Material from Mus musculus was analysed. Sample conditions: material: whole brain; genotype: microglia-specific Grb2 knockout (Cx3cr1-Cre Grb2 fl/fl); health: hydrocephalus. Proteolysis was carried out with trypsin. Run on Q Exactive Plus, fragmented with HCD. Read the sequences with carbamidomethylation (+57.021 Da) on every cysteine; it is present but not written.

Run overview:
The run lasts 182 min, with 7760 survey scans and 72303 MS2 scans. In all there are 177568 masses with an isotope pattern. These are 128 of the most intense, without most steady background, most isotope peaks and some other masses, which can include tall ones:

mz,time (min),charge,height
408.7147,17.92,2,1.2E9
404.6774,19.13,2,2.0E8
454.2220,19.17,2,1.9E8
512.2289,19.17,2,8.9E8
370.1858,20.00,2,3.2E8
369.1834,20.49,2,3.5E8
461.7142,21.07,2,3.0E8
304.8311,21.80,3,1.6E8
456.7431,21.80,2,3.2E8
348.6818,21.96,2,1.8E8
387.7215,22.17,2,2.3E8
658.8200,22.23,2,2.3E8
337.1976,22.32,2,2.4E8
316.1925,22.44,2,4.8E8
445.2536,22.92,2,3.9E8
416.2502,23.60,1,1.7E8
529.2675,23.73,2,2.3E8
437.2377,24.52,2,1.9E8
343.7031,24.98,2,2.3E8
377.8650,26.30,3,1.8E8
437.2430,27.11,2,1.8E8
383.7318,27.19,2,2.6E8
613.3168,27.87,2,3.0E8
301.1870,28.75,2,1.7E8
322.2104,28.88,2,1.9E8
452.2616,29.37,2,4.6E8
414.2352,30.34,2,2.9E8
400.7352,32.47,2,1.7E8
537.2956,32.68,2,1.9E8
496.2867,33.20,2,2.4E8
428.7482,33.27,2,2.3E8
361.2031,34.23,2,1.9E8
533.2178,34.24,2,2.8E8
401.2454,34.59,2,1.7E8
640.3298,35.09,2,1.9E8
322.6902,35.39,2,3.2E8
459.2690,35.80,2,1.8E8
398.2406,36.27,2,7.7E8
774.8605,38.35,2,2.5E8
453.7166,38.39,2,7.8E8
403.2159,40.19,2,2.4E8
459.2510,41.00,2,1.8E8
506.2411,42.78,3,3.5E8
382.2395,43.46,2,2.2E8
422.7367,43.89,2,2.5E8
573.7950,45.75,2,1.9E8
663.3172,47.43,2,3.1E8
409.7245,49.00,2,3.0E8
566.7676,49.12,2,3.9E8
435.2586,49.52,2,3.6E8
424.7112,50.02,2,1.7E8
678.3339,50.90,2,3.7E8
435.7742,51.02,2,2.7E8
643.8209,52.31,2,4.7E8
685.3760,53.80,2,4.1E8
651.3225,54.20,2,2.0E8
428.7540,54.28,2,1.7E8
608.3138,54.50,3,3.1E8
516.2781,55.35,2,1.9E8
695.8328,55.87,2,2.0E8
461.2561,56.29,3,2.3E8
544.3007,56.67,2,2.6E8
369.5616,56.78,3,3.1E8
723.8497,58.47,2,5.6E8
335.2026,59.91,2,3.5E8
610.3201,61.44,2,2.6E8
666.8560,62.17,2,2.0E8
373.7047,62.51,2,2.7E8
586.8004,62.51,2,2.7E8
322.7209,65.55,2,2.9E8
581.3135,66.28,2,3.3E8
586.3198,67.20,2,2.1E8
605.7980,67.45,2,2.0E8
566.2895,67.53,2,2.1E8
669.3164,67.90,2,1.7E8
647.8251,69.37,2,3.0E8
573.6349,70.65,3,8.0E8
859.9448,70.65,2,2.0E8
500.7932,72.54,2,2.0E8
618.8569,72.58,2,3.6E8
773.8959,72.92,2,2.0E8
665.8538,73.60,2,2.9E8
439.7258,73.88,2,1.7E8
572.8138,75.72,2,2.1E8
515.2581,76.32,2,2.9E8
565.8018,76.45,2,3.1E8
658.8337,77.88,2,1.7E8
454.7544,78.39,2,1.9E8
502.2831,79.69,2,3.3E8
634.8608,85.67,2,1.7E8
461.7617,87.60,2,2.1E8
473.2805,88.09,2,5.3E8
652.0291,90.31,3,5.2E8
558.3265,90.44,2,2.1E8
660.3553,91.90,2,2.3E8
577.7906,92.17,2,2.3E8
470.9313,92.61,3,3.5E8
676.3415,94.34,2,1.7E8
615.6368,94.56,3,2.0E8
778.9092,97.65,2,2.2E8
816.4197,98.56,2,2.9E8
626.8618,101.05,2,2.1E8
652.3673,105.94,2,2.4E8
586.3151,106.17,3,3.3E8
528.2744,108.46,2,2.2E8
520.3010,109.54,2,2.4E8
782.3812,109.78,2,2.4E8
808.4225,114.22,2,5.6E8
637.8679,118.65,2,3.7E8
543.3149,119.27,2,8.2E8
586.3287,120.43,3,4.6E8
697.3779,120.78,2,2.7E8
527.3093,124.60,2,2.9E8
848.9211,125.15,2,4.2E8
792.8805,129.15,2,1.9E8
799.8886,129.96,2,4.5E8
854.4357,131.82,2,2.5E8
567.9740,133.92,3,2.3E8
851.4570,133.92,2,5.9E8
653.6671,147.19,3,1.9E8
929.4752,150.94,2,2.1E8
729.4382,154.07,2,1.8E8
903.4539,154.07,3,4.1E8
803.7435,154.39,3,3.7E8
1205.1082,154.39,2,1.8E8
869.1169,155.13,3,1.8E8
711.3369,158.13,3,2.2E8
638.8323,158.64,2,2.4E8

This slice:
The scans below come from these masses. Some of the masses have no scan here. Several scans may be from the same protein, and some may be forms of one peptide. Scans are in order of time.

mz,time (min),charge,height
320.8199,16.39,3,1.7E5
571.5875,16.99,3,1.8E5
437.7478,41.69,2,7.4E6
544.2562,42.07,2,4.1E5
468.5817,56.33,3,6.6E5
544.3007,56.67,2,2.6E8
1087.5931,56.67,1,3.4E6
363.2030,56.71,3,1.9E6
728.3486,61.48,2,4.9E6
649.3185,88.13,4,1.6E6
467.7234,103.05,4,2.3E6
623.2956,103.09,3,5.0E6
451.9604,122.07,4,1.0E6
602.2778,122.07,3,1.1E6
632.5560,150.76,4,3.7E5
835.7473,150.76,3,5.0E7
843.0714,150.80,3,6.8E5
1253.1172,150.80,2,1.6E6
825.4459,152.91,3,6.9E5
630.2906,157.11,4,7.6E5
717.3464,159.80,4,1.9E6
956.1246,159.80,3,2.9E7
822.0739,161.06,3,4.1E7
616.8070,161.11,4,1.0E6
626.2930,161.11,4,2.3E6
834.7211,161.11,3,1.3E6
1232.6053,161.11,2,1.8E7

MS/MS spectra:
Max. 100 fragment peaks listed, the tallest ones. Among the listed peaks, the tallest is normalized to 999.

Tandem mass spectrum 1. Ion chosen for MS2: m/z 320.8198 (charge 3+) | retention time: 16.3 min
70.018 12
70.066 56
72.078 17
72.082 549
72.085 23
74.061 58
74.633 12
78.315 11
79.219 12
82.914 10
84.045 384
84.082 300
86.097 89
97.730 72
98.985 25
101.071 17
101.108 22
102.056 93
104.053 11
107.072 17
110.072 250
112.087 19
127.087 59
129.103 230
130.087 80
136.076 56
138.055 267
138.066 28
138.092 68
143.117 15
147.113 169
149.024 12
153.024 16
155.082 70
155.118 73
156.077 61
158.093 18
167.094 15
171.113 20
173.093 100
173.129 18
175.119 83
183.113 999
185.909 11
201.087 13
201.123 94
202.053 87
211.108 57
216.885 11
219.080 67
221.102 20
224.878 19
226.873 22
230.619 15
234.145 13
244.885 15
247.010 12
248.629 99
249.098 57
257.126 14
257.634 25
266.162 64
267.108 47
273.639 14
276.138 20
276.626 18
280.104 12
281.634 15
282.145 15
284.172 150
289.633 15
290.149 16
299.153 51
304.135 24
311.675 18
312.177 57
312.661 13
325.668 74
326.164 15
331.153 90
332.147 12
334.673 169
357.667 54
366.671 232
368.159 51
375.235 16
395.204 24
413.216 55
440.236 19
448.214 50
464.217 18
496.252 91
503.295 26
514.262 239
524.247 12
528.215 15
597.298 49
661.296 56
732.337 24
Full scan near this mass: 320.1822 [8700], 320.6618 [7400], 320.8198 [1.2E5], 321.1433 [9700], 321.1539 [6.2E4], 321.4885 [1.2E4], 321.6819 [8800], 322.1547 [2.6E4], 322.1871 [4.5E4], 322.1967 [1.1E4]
Assigned peaks:
imm. V	72.082
y1^2+	74.061
imm. E-H2O	84.045
imm. K-NH3	84.082
imm. K	101.108
a1	102.056
imm. M	104.053
imm. H	110.072
y1-H2O	129.103
y1-NH3	130.087
y1	147.113
a2	201.123
b2-H2O	211.108
y5^3+	221.102
y4-H2O^2+	248.629
y4^2+	257.634
y2-H2O	266.162
b3-H2O	282.145
y2	284.172
y5-CH4SO^2+	299.153
y5^2+	331.153
y6-CH4SO^2+	334.673
y6-H2O^2+	357.667
y6^2+	366.671
int(TEH)	368.159
y3-H2O	395.204
y3	413.216
y4-H2O	496.252
y4	514.262
y5-CH4SO	597.298
y5	661.296
y6	732.337
What it could be:
  EVAM(+15.99)TEHK, probability 99%
Protein: Sodium/potassium-transporting ATPase subunit alpha-3 (Atp1a3, Q6PIC6)

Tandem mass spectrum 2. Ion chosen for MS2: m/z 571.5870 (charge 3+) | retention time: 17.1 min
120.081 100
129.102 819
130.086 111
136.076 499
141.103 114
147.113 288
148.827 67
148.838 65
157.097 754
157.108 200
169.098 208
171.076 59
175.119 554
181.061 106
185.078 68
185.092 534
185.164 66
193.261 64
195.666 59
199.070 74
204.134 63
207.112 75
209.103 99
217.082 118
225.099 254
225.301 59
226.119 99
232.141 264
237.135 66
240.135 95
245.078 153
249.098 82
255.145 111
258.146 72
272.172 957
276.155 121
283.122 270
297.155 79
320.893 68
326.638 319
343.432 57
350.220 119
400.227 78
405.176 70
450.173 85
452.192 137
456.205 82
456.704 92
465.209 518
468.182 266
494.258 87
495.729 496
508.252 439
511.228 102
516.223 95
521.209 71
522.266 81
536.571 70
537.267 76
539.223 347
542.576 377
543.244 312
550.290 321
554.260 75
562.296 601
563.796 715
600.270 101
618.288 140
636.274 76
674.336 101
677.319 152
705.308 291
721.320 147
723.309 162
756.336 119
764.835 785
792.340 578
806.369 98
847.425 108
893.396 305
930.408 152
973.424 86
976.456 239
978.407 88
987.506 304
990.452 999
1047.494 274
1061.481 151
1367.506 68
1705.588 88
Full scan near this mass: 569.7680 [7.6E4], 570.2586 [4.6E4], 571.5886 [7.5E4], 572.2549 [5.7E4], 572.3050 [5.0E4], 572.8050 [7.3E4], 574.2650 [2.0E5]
Assigned peaks:
a2	157.097
y1-H2O	157.108
y1	175.119
b2	185.092
b7^2+	326.638
y3-H2O	400.227
y9^2+	495.729
y16^3+	542.576
y5	562.296
y6	677.319
y14^2+	721.320
b8	723.309
y15^2+	764.835
y7	806.369
y8	893.396
y9-NH3	973.424
y9	990.452
y10	1061.481
What it could be:
  SPSGGEHAPSEDSGKDR, probability 99%
Protein: Phosphatidylinositol-3-phosphate phosphatase MTMR7 (Mtmr7, Q9Z2C9)

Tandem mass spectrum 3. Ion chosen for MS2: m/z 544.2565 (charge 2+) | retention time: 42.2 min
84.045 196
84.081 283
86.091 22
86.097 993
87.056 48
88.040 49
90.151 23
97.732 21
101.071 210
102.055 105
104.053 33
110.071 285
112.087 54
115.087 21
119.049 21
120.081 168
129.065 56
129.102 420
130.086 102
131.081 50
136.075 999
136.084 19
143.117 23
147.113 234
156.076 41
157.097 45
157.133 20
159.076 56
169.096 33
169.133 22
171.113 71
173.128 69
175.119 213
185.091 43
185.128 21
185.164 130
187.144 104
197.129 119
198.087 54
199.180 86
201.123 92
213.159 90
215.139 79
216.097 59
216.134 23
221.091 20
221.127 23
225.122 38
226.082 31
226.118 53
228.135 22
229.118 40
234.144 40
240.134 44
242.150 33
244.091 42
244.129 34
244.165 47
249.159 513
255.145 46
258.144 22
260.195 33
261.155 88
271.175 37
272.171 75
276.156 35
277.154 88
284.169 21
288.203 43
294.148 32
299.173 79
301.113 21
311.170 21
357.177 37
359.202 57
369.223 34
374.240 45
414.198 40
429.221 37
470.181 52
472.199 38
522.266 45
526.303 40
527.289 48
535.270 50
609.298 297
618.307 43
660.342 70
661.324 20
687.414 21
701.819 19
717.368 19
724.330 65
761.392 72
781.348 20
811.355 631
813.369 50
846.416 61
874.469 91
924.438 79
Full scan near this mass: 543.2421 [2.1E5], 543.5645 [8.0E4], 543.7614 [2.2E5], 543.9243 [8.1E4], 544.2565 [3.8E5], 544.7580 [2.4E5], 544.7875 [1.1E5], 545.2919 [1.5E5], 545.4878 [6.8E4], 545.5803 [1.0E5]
Assigned peaks:
imm. L/I	86.097
imm. D	88.040
imm. R-NH3	112.087
imm. Y	136.075
int(SP-CO)	157.097
int(LS-CO)	173.128
y1	175.119
int(SP)	185.091
int(LS)	201.123
a2	249.159
y2-NH3	255.145
y2	272.171
b2	277.154
y3	359.202
y4	522.266
y5	609.298
y6	724.330
y7	811.355
y8	924.438
What it could be:
  YLSDSYSPR, probability 99%
Protein: Conserved oligomeric Golgi complex subunit 7 (Cog7, Q3UM29)

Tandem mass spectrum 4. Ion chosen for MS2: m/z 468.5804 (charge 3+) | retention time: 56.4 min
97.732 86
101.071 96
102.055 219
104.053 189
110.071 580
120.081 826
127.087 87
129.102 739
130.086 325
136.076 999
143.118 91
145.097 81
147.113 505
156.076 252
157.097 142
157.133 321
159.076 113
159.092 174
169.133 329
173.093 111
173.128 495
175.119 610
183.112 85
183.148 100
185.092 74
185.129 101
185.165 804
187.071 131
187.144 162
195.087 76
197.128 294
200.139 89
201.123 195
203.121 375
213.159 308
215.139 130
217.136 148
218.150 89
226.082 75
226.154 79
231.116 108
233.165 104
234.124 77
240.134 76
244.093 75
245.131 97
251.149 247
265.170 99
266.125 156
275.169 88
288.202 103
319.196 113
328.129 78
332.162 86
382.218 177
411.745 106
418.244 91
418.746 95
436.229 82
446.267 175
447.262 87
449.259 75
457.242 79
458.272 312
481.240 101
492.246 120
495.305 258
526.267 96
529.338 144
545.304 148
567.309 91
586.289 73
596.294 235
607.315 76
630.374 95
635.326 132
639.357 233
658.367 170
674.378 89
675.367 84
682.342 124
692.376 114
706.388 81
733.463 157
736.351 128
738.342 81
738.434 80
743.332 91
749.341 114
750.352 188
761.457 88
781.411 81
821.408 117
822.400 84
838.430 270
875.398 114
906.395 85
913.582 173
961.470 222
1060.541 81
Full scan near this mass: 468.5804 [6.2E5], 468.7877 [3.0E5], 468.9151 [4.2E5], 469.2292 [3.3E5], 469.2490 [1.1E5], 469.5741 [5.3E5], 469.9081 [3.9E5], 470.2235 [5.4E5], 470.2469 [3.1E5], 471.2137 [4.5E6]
Assigned peaks: none made
What it could be: unknown

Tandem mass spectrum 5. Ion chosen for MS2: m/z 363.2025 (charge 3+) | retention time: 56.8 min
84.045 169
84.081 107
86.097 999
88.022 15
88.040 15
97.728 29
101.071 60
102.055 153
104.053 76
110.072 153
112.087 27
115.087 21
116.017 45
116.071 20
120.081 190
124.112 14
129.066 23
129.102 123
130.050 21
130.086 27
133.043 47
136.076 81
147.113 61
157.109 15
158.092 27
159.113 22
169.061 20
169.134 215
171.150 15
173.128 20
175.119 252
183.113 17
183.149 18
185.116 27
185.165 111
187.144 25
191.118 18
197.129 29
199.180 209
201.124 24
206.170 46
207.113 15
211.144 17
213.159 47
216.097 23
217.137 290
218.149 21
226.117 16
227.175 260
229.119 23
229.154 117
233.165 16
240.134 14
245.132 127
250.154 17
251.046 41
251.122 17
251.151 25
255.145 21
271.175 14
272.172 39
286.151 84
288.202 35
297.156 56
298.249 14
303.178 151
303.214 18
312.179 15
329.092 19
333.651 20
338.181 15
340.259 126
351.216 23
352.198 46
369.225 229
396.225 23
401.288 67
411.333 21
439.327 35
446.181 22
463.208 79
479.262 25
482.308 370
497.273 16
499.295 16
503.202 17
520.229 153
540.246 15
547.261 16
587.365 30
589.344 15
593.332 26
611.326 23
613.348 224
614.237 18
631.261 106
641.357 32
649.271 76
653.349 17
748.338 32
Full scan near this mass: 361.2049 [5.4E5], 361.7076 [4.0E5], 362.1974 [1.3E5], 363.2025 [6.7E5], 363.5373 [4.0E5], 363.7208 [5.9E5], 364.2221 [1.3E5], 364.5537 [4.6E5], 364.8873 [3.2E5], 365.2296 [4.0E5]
Assigned peaks:
imm. E-H2O	84.045
imm. L/I	86.097
imm. Q	101.071
imm. E	102.055
imm. R-NH3	112.087
imm. C(cam)	133.043
y1-H2O	157.109
y1-NH3	158.092
y1	175.119
a2	199.180
b2	227.175
y2-NH3	286.151
y2	303.178
b3	340.259
a4	411.333
b4	439.327
y3-NH3	446.181
y3	463.208
y4-NH3	503.202
y4	520.229
y5-H2O	631.261
y5	649.271
y6	748.338
What it could be:
  LIIVEGCQR, probability 99%
Protein: Sodium/potassium-transporting ATPase subunit alpha-3 (Atp1a3, Q6PIC6) (or a close relative)

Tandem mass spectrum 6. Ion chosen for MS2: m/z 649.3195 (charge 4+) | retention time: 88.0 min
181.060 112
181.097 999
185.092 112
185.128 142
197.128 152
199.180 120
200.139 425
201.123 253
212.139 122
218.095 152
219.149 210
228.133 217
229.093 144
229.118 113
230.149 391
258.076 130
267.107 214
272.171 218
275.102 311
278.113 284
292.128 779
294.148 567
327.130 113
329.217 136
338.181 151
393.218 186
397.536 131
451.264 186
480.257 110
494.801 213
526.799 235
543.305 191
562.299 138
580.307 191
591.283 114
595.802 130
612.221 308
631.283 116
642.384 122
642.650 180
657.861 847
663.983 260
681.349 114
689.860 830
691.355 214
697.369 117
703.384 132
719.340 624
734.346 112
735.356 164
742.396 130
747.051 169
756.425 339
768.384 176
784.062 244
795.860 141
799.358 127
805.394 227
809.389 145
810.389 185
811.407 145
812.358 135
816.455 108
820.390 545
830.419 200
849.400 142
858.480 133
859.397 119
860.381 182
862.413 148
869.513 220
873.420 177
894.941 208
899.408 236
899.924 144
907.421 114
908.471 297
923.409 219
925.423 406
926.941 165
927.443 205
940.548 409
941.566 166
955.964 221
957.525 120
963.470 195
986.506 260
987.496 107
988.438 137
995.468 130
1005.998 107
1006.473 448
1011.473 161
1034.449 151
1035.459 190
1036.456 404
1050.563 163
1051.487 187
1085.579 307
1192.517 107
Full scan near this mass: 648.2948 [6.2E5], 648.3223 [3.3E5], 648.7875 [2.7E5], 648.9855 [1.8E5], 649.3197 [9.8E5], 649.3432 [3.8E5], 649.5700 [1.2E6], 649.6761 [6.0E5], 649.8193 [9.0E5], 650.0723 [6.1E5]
Assigned peaks:
y2-CH4SO	230.149
b2-NH3	275.102
b2	292.128
y2	294.148
int(DPN)	327.130
y3-CH4SO	329.217
int(SIH)	338.181
y3	393.218
int(LSIH)	451.264
y8-CH4SO^2+	494.801
y8^2+	526.799
y11-CH4SO^2+	657.861
y16^3+	663.983
y11-NH3^2+	681.349
y11^2+	689.860
y19^3+	768.384
y14-CH4SO^2+	830.419
y14^2+	862.413
y15-CH4SO^2+	894.941
y15^2+	926.941
y15^2+ iso1	927.443
y16-CH4SO^2+	963.470
b16^2+	988.438
y16^2+	995.468
What it could be:
  YQLSIHETEDPNDNRYLLVM(+15.99)K, probability 90%
Protein: Sodium/potassium-transporting ATPase subunit alpha-3 (Atp1a3, Q6PIC6)

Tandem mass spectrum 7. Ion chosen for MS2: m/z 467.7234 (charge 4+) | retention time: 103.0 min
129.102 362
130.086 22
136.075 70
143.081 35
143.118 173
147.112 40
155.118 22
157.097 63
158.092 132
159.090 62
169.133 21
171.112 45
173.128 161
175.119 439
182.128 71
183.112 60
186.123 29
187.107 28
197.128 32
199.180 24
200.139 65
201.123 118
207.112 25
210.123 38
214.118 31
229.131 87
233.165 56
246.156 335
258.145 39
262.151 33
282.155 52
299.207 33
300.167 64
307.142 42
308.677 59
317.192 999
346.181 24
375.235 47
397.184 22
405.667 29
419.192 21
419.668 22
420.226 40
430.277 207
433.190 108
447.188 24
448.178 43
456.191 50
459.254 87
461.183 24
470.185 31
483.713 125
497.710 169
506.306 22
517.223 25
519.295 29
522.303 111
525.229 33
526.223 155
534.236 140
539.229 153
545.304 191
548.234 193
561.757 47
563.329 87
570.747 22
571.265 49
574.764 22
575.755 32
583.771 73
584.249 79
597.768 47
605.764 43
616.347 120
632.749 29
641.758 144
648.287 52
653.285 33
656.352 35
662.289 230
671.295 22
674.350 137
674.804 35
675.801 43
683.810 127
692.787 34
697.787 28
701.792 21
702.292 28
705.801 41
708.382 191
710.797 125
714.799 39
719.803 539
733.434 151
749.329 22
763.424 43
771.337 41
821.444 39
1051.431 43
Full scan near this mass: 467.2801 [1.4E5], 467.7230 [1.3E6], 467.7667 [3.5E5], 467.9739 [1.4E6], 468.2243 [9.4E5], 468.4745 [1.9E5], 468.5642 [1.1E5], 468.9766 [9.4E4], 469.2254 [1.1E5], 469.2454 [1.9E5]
Assigned peaks:
a2	129.102
b2	157.097
y1-NH3	158.092
y1	175.119
a3	186.123
b3	214.118
y2-NH3	229.131
y2	246.156
y3-NH3	300.167
y3	317.192
y4	430.277
y5	545.304
y6	674.350
y13^2+	714.799
y14^2+	771.337
What it could be:
  GVGIISEGNETVEDIAAR, carrying a calcium ion in place of two protons (+37.947 Da) at an undetermined site, probability 90%
Protein: Sodium/potassium-transporting ATPase subunit alpha-3 (Atp1a3, Q6PIC6) (or a close relative)

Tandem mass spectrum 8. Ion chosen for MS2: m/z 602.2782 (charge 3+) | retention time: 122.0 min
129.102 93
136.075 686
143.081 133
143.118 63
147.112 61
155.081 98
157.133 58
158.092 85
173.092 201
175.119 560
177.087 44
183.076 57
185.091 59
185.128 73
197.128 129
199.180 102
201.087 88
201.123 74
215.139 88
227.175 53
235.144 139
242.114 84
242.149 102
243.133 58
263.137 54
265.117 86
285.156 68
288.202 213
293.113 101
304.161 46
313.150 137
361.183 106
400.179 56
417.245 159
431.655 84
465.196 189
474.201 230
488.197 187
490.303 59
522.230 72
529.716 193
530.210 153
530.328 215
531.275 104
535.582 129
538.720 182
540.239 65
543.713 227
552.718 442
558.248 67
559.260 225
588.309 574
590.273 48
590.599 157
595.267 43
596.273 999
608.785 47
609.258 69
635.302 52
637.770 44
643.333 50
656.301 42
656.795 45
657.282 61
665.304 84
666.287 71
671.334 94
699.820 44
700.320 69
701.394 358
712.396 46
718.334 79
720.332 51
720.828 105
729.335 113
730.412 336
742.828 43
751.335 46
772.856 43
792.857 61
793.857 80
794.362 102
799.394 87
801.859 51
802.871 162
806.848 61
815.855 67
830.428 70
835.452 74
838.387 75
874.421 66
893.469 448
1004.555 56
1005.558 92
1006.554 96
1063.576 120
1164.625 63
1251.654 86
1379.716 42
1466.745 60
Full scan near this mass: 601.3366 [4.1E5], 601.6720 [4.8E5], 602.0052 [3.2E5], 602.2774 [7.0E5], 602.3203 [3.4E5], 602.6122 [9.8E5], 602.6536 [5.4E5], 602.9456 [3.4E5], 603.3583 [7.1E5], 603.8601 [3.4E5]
Assigned peaks:
imm. Y	136.075
y1-NH3	158.092
a2	173.092
y1	175.119
b2-H2O	183.076
b2	201.087
int(GGLG)	285.156
y2	304.161
y3	361.183
y14^3+	535.582
y15^3+	559.260
y6	588.309
precursor-H2O^3+	596.273
y12-H2O^2+	656.301
y12-NH3^2+	656.795
y12^2+	665.304
y7	701.394
y13-H2O^2+	720.332
y13-NH3^2+	720.828
y13^2+	729.335
y14-NH3^2+	794.362
y14^2+	802.871
y15^2+	838.387
What it could be:
  EAFQNAYLELGGLGER and a calcium ion in place of two protons (+37.947 Da), position not fixed by the fragments, probability 90%
Protein: Sodium/potassium-transporting ATPase subunit alpha-3 (Atp1a3, Q6PIC6)

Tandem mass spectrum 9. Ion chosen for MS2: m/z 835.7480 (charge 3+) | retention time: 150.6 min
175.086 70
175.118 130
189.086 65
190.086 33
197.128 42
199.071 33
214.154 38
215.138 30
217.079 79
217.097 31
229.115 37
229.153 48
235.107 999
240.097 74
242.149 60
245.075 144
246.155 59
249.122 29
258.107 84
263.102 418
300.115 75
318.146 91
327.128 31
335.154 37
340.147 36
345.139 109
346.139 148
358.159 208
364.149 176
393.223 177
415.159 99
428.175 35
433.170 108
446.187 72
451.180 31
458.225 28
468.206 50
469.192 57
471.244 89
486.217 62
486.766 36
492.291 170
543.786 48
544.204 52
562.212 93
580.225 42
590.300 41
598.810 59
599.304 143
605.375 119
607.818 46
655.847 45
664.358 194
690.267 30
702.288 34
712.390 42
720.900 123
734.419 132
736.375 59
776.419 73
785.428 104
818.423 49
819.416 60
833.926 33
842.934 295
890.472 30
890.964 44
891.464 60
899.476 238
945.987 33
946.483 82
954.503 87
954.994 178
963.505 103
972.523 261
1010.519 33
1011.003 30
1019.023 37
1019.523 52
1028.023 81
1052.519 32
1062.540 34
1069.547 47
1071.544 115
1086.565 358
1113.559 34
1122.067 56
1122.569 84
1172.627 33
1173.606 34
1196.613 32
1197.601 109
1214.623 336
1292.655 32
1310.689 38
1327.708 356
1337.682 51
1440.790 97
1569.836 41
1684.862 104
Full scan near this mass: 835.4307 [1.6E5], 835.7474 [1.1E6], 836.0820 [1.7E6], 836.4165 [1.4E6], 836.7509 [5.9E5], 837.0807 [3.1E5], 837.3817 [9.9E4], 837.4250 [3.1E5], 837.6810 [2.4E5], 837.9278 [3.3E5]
Assigned peaks:
y1	175.118
int(TS)	189.086
int(SE-H2O)	199.071
int(QI-CO)	214.154
int(SE)	217.079
a2	235.107
int(EQ-H2O)	240.097
int(QI)	242.149
int(DE)	245.075
y2	246.155
int(FT)	249.122
int(EQ)	258.107
b2	263.102
int(SEQ-H2O)	327.128
int(IDE-H2O)	340.147
int(SEQ)	345.139
b3-H2O	346.139
int(IDE)	358.159
b3	364.149
y3	393.223
b4-H2O	433.170
int(TSEQ)	446.187
b4	451.180
int(SEQI)	458.225
int(IDEI)	471.244
int(EQID)	486.217
y8^2+	486.766
y4	492.291
y9^2+	543.786
b5-H2O	562.212
b5	580.225
y10-H2O^2+	598.810
y10-NH3^2+	599.304
y5	605.375
y10^2+	607.818
y11-NH3^2+	655.847
y11^2+	664.358
b6-H2O	690.267
y12-NH3^2+	712.390
y12^2+	720.900
y6	734.419
y13-H2O^2+	776.419
y13^2+	785.428
y14-H2O^2+	833.926
y14^2+	842.934
y15-H2O^2+	890.472
y15-NH3^2+	890.964
y15-NH3^2+ iso1	891.464
y15^2+	899.476
y16-NH3^2+	954.994
y16^2+	963.505
y8	972.523
y17-H2O^2+	1019.023
y17-H2O^2+ iso1	1019.523
y17^2+	1028.023
y18-H2O^2+	1062.540
y9-NH3	1069.547
y18^2+	1071.544
y9	1086.565
y19-NH3^2+	1113.559
y19^2+	1122.067
y19^2+ iso1	1122.569
y10-H2O	1196.613
y10-NH3	1197.601
y10	1214.623
y11-NH3	1310.689
y11	1327.708
y12	1440.790
y13	1569.836
y14	1684.862
What it could be:
  DFTSEQIDEILQNHTEIVFAR, probability 99%
Protein: Sodium/potassium-transporting ATPase subunit alpha-3 (Atp1a3, Q6PIC6)

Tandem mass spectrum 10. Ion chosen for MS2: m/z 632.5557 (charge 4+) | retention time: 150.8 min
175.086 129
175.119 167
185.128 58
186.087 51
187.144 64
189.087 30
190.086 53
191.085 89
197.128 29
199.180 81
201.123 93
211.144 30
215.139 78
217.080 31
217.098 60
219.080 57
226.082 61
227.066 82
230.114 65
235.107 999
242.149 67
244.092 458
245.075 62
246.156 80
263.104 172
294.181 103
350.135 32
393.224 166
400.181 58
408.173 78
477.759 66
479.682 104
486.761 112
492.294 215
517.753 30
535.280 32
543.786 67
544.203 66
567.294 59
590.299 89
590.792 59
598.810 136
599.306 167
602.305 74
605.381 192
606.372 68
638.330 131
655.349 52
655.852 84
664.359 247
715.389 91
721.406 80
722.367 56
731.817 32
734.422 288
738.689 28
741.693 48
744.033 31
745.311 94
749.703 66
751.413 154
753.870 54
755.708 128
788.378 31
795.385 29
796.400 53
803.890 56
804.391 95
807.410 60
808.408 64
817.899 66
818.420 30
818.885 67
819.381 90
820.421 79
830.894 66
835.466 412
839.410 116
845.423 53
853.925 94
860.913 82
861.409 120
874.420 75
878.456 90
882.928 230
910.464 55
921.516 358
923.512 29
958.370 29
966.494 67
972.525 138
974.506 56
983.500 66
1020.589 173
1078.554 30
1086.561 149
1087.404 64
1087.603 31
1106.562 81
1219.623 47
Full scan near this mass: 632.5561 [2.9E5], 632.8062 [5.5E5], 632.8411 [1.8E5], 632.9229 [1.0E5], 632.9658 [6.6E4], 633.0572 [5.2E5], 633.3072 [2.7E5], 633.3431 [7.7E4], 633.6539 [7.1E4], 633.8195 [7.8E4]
Against scan 9, the neutral mass is about 21.97 Da heavier. Shared peaks include that scan's y4, y5, y6, y8, y8^2+, y9, y9^2+ and y11^2+. Shifted by that mass, divided by the ion's charge: scan 9's y14^2+ to 853.925, y15^2+ to 910.464, y16^2+ to 974.506.
Assigned peaks:
y1	175.119
int(TS)	189.087
int(SE)	217.080
a2	235.107
int(QI)	242.149
y2	246.156
b2	263.104
y3	393.224
y8-H2O^2+	477.759
y8^2+	486.761
y4	492.294
y9-NH3^2+	535.280
y9^2+	543.786
y10-H2O^2+	598.810
y10-NH3^2+	599.306
y5	605.381
y11-H2O^2+	655.349
y11-NH3^2+	655.852
y11^2+	664.359
y6	734.422
y19^3+	755.708
y7	835.466
y14-NH3^2+	845.423
y14^2+	853.925
y15^2+	910.464
b8	958.370
y8	972.525
y16^2+	974.506
y9	1086.561
b9	1087.404
What it could be:
  DFTSEQIDEILQNHTEIVFAR plus a sodium ion in place of a proton (+21.982 Da), site not determined, probability 90%
Protein: Sodium/potassium-transporting ATPase subunit alpha-3 (Atp1a3, Q6PIC6)

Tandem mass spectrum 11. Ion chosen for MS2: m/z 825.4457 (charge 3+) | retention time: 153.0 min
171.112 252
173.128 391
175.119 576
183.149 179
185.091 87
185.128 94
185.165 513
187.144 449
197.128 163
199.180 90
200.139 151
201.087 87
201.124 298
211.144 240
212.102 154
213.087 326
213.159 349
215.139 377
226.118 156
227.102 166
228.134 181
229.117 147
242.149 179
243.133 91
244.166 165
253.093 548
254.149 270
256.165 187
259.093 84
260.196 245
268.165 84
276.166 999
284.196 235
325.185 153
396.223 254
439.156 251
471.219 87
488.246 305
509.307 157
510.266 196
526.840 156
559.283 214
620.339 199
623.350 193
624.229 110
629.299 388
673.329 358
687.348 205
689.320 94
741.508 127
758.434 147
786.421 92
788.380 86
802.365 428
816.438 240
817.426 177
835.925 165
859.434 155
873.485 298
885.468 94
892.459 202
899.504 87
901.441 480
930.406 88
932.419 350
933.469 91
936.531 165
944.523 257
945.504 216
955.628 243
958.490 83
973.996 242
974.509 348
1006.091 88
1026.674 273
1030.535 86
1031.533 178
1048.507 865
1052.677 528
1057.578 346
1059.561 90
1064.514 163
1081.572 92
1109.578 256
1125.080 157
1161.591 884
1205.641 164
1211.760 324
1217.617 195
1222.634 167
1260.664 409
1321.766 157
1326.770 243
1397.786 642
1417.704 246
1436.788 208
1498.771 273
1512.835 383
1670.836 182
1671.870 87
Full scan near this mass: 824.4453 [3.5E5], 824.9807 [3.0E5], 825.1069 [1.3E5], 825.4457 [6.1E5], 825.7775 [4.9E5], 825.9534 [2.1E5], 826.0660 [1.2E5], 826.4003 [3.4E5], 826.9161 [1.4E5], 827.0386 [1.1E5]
Assigned peaks:
y1	175.119
int(ALG)	242.149
b3	256.165
y2	276.166
b5-H2O	396.223
y4-NH3	471.219
y4	488.246
b6-H2O	509.307
y5	559.283
y6	673.329
y7	802.365
y15^2+	835.925
y16^2+	892.459
y8	901.441
y17^2+	973.996
y18^2+	1030.535
y9	1048.507
y20^2+	1109.578
y10	1161.591
y11	1260.664
y13	1498.771
y15	1670.836
What it could be:
  AALGTLYLTATHVIFVENAPDTR selected as M+1, probability 99%
Protein: Phosphatidylinositol-3-phosphate phosphatase MTMR7 (Mtmr7, Q9Z2C9)

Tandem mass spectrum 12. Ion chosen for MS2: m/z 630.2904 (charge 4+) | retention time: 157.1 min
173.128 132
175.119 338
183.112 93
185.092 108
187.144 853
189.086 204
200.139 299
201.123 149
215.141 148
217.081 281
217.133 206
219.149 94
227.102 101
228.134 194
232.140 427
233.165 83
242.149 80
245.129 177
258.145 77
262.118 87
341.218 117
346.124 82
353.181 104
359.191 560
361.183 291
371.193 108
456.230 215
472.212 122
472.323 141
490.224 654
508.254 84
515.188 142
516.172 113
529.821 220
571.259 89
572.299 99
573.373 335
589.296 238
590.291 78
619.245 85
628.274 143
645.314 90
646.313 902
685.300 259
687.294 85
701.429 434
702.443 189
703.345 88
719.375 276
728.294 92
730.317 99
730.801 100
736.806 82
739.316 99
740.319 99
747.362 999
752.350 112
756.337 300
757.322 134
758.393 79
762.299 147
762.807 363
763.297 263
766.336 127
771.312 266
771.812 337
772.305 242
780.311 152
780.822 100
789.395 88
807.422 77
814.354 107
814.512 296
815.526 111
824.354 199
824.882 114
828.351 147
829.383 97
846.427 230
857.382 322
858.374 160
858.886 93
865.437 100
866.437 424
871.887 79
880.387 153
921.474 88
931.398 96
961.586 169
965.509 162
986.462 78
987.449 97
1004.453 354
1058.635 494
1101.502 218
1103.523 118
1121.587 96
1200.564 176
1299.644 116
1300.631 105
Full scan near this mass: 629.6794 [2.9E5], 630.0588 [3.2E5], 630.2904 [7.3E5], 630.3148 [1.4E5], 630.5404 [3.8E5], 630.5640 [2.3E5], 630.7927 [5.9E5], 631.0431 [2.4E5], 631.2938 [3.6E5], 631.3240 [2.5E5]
Assigned peaks:
y1	175.119
y2	232.140
int(VTG)	258.145
y3	361.183
y4-H2O	472.212
y4	490.224
b5-H2O	515.188
b5-NH3	516.172
y5	589.296
b6-H2O	628.274
y6	646.313
y7	747.362
y8	846.427
y16^2+	880.387
What it could be:
  QAADM(+15.99)ILLDDNFASIVTGVEEGR, carrying a calcium ion in place of two protons (+37.947 Da) at an undetermined site, probability 40%
Protein: Sodium/potassium-transporting ATPase subunit alpha-3 (Atp1a3, Q6PIC6) (or a close relative), if the peptide is right

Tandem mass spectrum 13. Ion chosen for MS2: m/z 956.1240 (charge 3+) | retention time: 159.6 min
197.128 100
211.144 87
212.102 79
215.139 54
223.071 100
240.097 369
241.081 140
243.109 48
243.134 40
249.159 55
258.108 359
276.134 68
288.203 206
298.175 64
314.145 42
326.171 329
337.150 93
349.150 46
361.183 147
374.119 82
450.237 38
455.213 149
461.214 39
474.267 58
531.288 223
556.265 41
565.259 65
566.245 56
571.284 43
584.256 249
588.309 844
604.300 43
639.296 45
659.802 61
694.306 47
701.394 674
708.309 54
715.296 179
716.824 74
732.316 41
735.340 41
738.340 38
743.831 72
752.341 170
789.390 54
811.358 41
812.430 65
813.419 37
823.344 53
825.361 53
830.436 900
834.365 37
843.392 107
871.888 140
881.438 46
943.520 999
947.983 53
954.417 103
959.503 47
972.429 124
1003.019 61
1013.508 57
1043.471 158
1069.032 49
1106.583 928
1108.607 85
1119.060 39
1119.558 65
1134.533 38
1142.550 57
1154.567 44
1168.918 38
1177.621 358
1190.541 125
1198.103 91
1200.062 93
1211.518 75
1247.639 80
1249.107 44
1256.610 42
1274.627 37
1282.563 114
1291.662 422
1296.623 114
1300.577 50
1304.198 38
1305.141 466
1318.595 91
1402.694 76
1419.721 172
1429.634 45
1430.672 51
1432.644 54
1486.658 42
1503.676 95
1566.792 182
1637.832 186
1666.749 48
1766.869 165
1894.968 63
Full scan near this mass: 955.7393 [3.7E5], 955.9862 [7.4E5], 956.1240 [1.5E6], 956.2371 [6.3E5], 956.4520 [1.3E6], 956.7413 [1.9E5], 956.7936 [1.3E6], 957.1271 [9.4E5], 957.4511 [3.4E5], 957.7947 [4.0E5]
Against scan 8, this peptide measures about 1061.54 Da heavier. Recurring here: scan 8's y3, y6 and y7.
Assigned peaks:
int(PL)	211.144
int(LE-CO)	215.139
b2-H2O	240.097
b2-NH3	241.081
int(QN)	243.109
int(LE)	243.134
b2	258.108
int(FQ)	276.134
int(QNA)	314.145
int(PLD)	326.171
b3-H2O	337.150
int(NAY)	349.150
y3	361.183
int(DEE)	374.119
b4-H2O	450.237
int(PLDE)	455.213
int(AFQN)	461.214
y4	474.267
y5	531.288
b5-H2O	565.259
b5-NH3	566.245
y6-NH3	571.284
int(PLDEE)	584.256
y6	588.309
b6-H2O	694.306
y7	701.394
int(PLDEEM)	715.296
y8-H2O	812.430
b7-H2O	823.344
y8	830.436
b15-H2O^2+	871.888
y9	943.520
y17^2+	947.983
y18^2+	1013.508
y19-H2O^2+	1069.032
y10	1106.583
y20^2+	1142.550
y11	1177.621
y21^2+	1200.062
b10-H2O	1211.518
y22^2+	1256.610
y12-NH3	1274.627
b11-H2O	1282.563
y12	1291.662
y23-NH3^2+	1296.623
b11	1300.577
y23^2+	1305.141
y13-NH3	1402.694
y13	1419.721
b12-H2O	1429.634
y14	1566.792
y15	1637.832
y16	1766.869
y17	1894.968
What it could be:
  EQPLDEEMKEAFQNAYLELGGLGER, probability 99%
Protein: Sodium/potassium-transporting ATPase subunit alpha-3 (Atp1a3, Q6PIC6)

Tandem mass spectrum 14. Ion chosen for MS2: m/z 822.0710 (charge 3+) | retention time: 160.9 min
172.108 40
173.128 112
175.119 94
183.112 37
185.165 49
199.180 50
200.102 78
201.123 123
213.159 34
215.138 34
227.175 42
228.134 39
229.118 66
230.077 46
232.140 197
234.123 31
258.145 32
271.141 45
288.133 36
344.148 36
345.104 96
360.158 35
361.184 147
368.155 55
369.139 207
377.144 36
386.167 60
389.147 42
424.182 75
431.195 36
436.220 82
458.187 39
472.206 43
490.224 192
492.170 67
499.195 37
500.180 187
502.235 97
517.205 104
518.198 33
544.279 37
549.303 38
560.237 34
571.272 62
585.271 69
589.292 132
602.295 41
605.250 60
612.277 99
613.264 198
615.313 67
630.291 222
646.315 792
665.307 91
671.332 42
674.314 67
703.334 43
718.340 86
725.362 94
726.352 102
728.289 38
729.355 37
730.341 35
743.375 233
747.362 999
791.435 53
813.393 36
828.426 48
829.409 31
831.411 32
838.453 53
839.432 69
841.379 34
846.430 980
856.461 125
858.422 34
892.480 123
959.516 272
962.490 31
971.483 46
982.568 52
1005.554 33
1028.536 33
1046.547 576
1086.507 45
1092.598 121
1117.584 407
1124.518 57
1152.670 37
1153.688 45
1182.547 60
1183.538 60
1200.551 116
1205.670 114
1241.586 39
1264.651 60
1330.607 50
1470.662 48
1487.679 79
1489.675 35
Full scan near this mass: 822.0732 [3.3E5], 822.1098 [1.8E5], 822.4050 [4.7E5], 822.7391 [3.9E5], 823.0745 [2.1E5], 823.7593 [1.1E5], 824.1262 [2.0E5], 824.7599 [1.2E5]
Assigned peaks:
a2	172.108
int(SI-CO)	173.128
y1	175.119
int(SI-H2O)	183.112
int(IV-CO)	185.165
int(IL-CO)	199.180
b2	200.102
int(SI)	201.123
int(IV)	213.159
int(IL)	227.175
int(LD)	229.118
int(DN)	230.077
y2	232.140
int(VTG)	258.145
b3	271.141
int(DDN)	345.104
int(DMI)	360.158
y3	361.184
b4-H2O	368.155
b4-NH3	369.139
int(DNF)	377.144
b4	386.167
int(AADM)	389.147
int(ADMI)	431.195
int(LDDN)	458.187
y4	490.224
int(DDNF)	492.170
b5-H2O	499.195
b5-NH3	500.180
b5	517.205
y5	589.292
a6	602.295
b6-H2O	612.277
b6-NH3	613.264
b6	630.291
y6	646.315
b7-H2O	725.362
b7-NH3	726.352
y7-H2O	729.355
y7-NH3	730.341
b7	743.375
y7	747.362
y8-H2O	828.426
y8-NH3	829.409
b8-H2O	838.453
b8-NH3	839.432
y8	846.430
b8	856.461
y9	959.516
b9	971.483
y10-H2O	1028.536
y10	1046.547
b10	1086.507
y11	1117.584
b11-H2O	1182.547
b11-NH3	1183.538
b11	1200.551
y12	1264.651
b12-NH3	1330.607
b14-H2O	1487.679
What it could be:
  QAADMILLDDNFASIVTGVEEGR, probability 99%
Protein: Sodium/potassium-transporting ATPase subunit alpha-3 (Atp1a3, Q6PIC6) (or a close relative)

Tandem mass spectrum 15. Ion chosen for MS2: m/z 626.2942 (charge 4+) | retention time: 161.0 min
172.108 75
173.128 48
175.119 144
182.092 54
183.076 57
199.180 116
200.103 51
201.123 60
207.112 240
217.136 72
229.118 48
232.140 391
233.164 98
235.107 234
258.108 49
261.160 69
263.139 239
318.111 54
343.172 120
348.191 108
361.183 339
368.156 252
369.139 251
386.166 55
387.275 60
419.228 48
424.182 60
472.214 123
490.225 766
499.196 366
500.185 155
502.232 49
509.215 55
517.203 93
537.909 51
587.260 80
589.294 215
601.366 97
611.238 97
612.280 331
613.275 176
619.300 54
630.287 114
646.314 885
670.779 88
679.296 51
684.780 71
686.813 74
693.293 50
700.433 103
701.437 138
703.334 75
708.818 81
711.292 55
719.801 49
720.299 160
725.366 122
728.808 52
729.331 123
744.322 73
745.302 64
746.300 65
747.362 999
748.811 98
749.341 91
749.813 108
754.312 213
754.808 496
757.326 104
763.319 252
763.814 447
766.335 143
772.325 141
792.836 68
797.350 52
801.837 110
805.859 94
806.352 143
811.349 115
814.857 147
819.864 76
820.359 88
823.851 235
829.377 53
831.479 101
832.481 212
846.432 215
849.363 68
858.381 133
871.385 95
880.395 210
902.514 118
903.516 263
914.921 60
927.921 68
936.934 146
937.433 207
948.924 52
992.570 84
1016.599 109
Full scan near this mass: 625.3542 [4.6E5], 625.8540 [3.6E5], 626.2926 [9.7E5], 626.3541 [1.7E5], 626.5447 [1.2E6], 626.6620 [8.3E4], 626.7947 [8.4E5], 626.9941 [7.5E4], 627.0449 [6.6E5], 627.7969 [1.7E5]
Assigned peaks: none made
What it could be: unidentified

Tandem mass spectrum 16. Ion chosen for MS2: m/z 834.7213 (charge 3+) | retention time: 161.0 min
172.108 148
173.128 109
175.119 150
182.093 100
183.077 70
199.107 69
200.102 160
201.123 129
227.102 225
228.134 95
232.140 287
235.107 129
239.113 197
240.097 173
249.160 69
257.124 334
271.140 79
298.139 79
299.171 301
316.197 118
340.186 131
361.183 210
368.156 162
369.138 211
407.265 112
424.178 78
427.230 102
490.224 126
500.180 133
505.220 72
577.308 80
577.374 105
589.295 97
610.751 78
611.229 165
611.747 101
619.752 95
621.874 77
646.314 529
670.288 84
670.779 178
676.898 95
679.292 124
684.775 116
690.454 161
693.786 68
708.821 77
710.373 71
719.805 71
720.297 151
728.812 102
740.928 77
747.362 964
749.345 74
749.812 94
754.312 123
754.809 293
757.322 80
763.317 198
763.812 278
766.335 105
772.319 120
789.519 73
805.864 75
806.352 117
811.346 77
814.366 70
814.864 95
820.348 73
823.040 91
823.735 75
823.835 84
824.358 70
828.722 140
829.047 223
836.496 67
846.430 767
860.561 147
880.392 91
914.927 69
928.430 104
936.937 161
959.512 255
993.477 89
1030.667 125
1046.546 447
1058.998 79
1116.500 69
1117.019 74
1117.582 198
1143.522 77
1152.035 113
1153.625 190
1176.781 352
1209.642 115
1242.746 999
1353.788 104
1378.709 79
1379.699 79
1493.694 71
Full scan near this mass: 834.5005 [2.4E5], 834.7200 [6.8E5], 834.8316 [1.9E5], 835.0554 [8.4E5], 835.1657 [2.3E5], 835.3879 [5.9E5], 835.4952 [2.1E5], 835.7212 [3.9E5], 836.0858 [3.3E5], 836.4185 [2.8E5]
Assigned peaks: none made
What it could be: no confident match

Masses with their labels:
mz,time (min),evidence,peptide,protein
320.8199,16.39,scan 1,EVAM(+15.99)TEHK,Atp1a3
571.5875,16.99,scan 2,SPSGGEHAPSEDSGKDR,Mtmr7
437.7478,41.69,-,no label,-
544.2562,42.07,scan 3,YLSDSYSPR,Cog7
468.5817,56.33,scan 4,no label,-
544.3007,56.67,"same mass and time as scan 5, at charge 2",LIIVEGCQR,Atp1a3 (or a close relative)
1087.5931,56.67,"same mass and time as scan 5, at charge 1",LIIVEGCQR,Atp1a3 (or a close relative)
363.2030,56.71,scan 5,LIIVEGCQR,Atp1a3 (or a close relative)
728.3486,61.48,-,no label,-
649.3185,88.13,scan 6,YQLSIHETEDPNDNRYLLVM(+15.99)K,Atp1a3
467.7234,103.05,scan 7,GVGIISEGNETVEDIAAR with a calcium ion in place of two protons (+37.947 Da); the site is not settled,Atp1a3 (or a close relative)
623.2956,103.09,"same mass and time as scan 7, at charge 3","GVGIISEGNETVEDIAAR, carrying a calcium ion in place of two protons (+37.947 Da) at an undetermined site",Atp1a3 (or a close relative)
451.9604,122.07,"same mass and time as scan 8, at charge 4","EAFQNAYLELGGLGER and a calcium ion in place of two protons (+37.947 Da), position not fixed by the fragments",Atp1a3
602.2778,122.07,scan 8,"EAFQNAYLELGGLGER and a calcium ion in place of two protons (+37.947 Da), position not fixed by the fragments",Atp1a3
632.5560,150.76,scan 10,DFTSEQIDEILQNHTEIVFAR + a sodium ion in place of a proton (+21.982 Da) (site open),Atp1a3
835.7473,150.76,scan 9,DFTSEQIDEILQNHTEIVFAR,Atp1a3
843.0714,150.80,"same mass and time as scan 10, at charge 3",DFTSEQIDEILQNHTEIVFAR + a sodium ion in place of a proton (+21.982 Da) (site open),Atp1a3
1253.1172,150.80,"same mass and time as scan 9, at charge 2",DFTSEQIDEILQNHTEIVFAR,Atp1a3
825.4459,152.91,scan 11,AALGTLYLTATHVIFVENAPDTR selected as M+1,Mtmr7
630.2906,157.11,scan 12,"QAADM(+15.99)ILLDDNFASIVTGVEEGR, carrying a calcium ion in place of two protons (+37.947 Da) at an undetermined site (only a guess)","Atp1a3 (or a close relative), if the peptide is right"
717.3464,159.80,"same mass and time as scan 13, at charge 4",EQPLDEEMKEAFQNAYLELGGLGER,Atp1a3
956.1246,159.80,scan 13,EQPLDEEMKEAFQNAYLELGGLGER,Atp1a3
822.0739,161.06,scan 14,QAADMILLDDNFASIVTGVEEGR,Atp1a3 (or a close relative)
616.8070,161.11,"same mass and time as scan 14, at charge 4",QAADMILLDDNFASIVTGVEEGR,Atp1a3 (or a close relative)
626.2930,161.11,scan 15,no label,-
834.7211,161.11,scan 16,no label,-
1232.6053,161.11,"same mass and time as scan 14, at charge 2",QAADMILLDDNFASIVTGVEEGR,Atp1a3 (or a close relative)

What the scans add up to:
- Scans 1, 5, 6, 7, 8, 9, 10, 13 and 14: 8 peptides of Sodium/potassium-transporting ATPase subunit alpha-3 (Atp1a3, Q6PIC6). These scans cover residues 28-35, 478-498, 517-541, 620-637, 662-682, 689-697 and 734-756 of its 1013 residues. 3 of the peptides could also come from a close relative. Scan 12 may belong here too.
- Scans 2 and 11: 2 peptides of Phosphatidylinositol-3-phosphate phosphatase MTMR7 (Mtmr7, Q9Z2C9). These scans cover residues 23-45 and 634-650 of its 660 residues.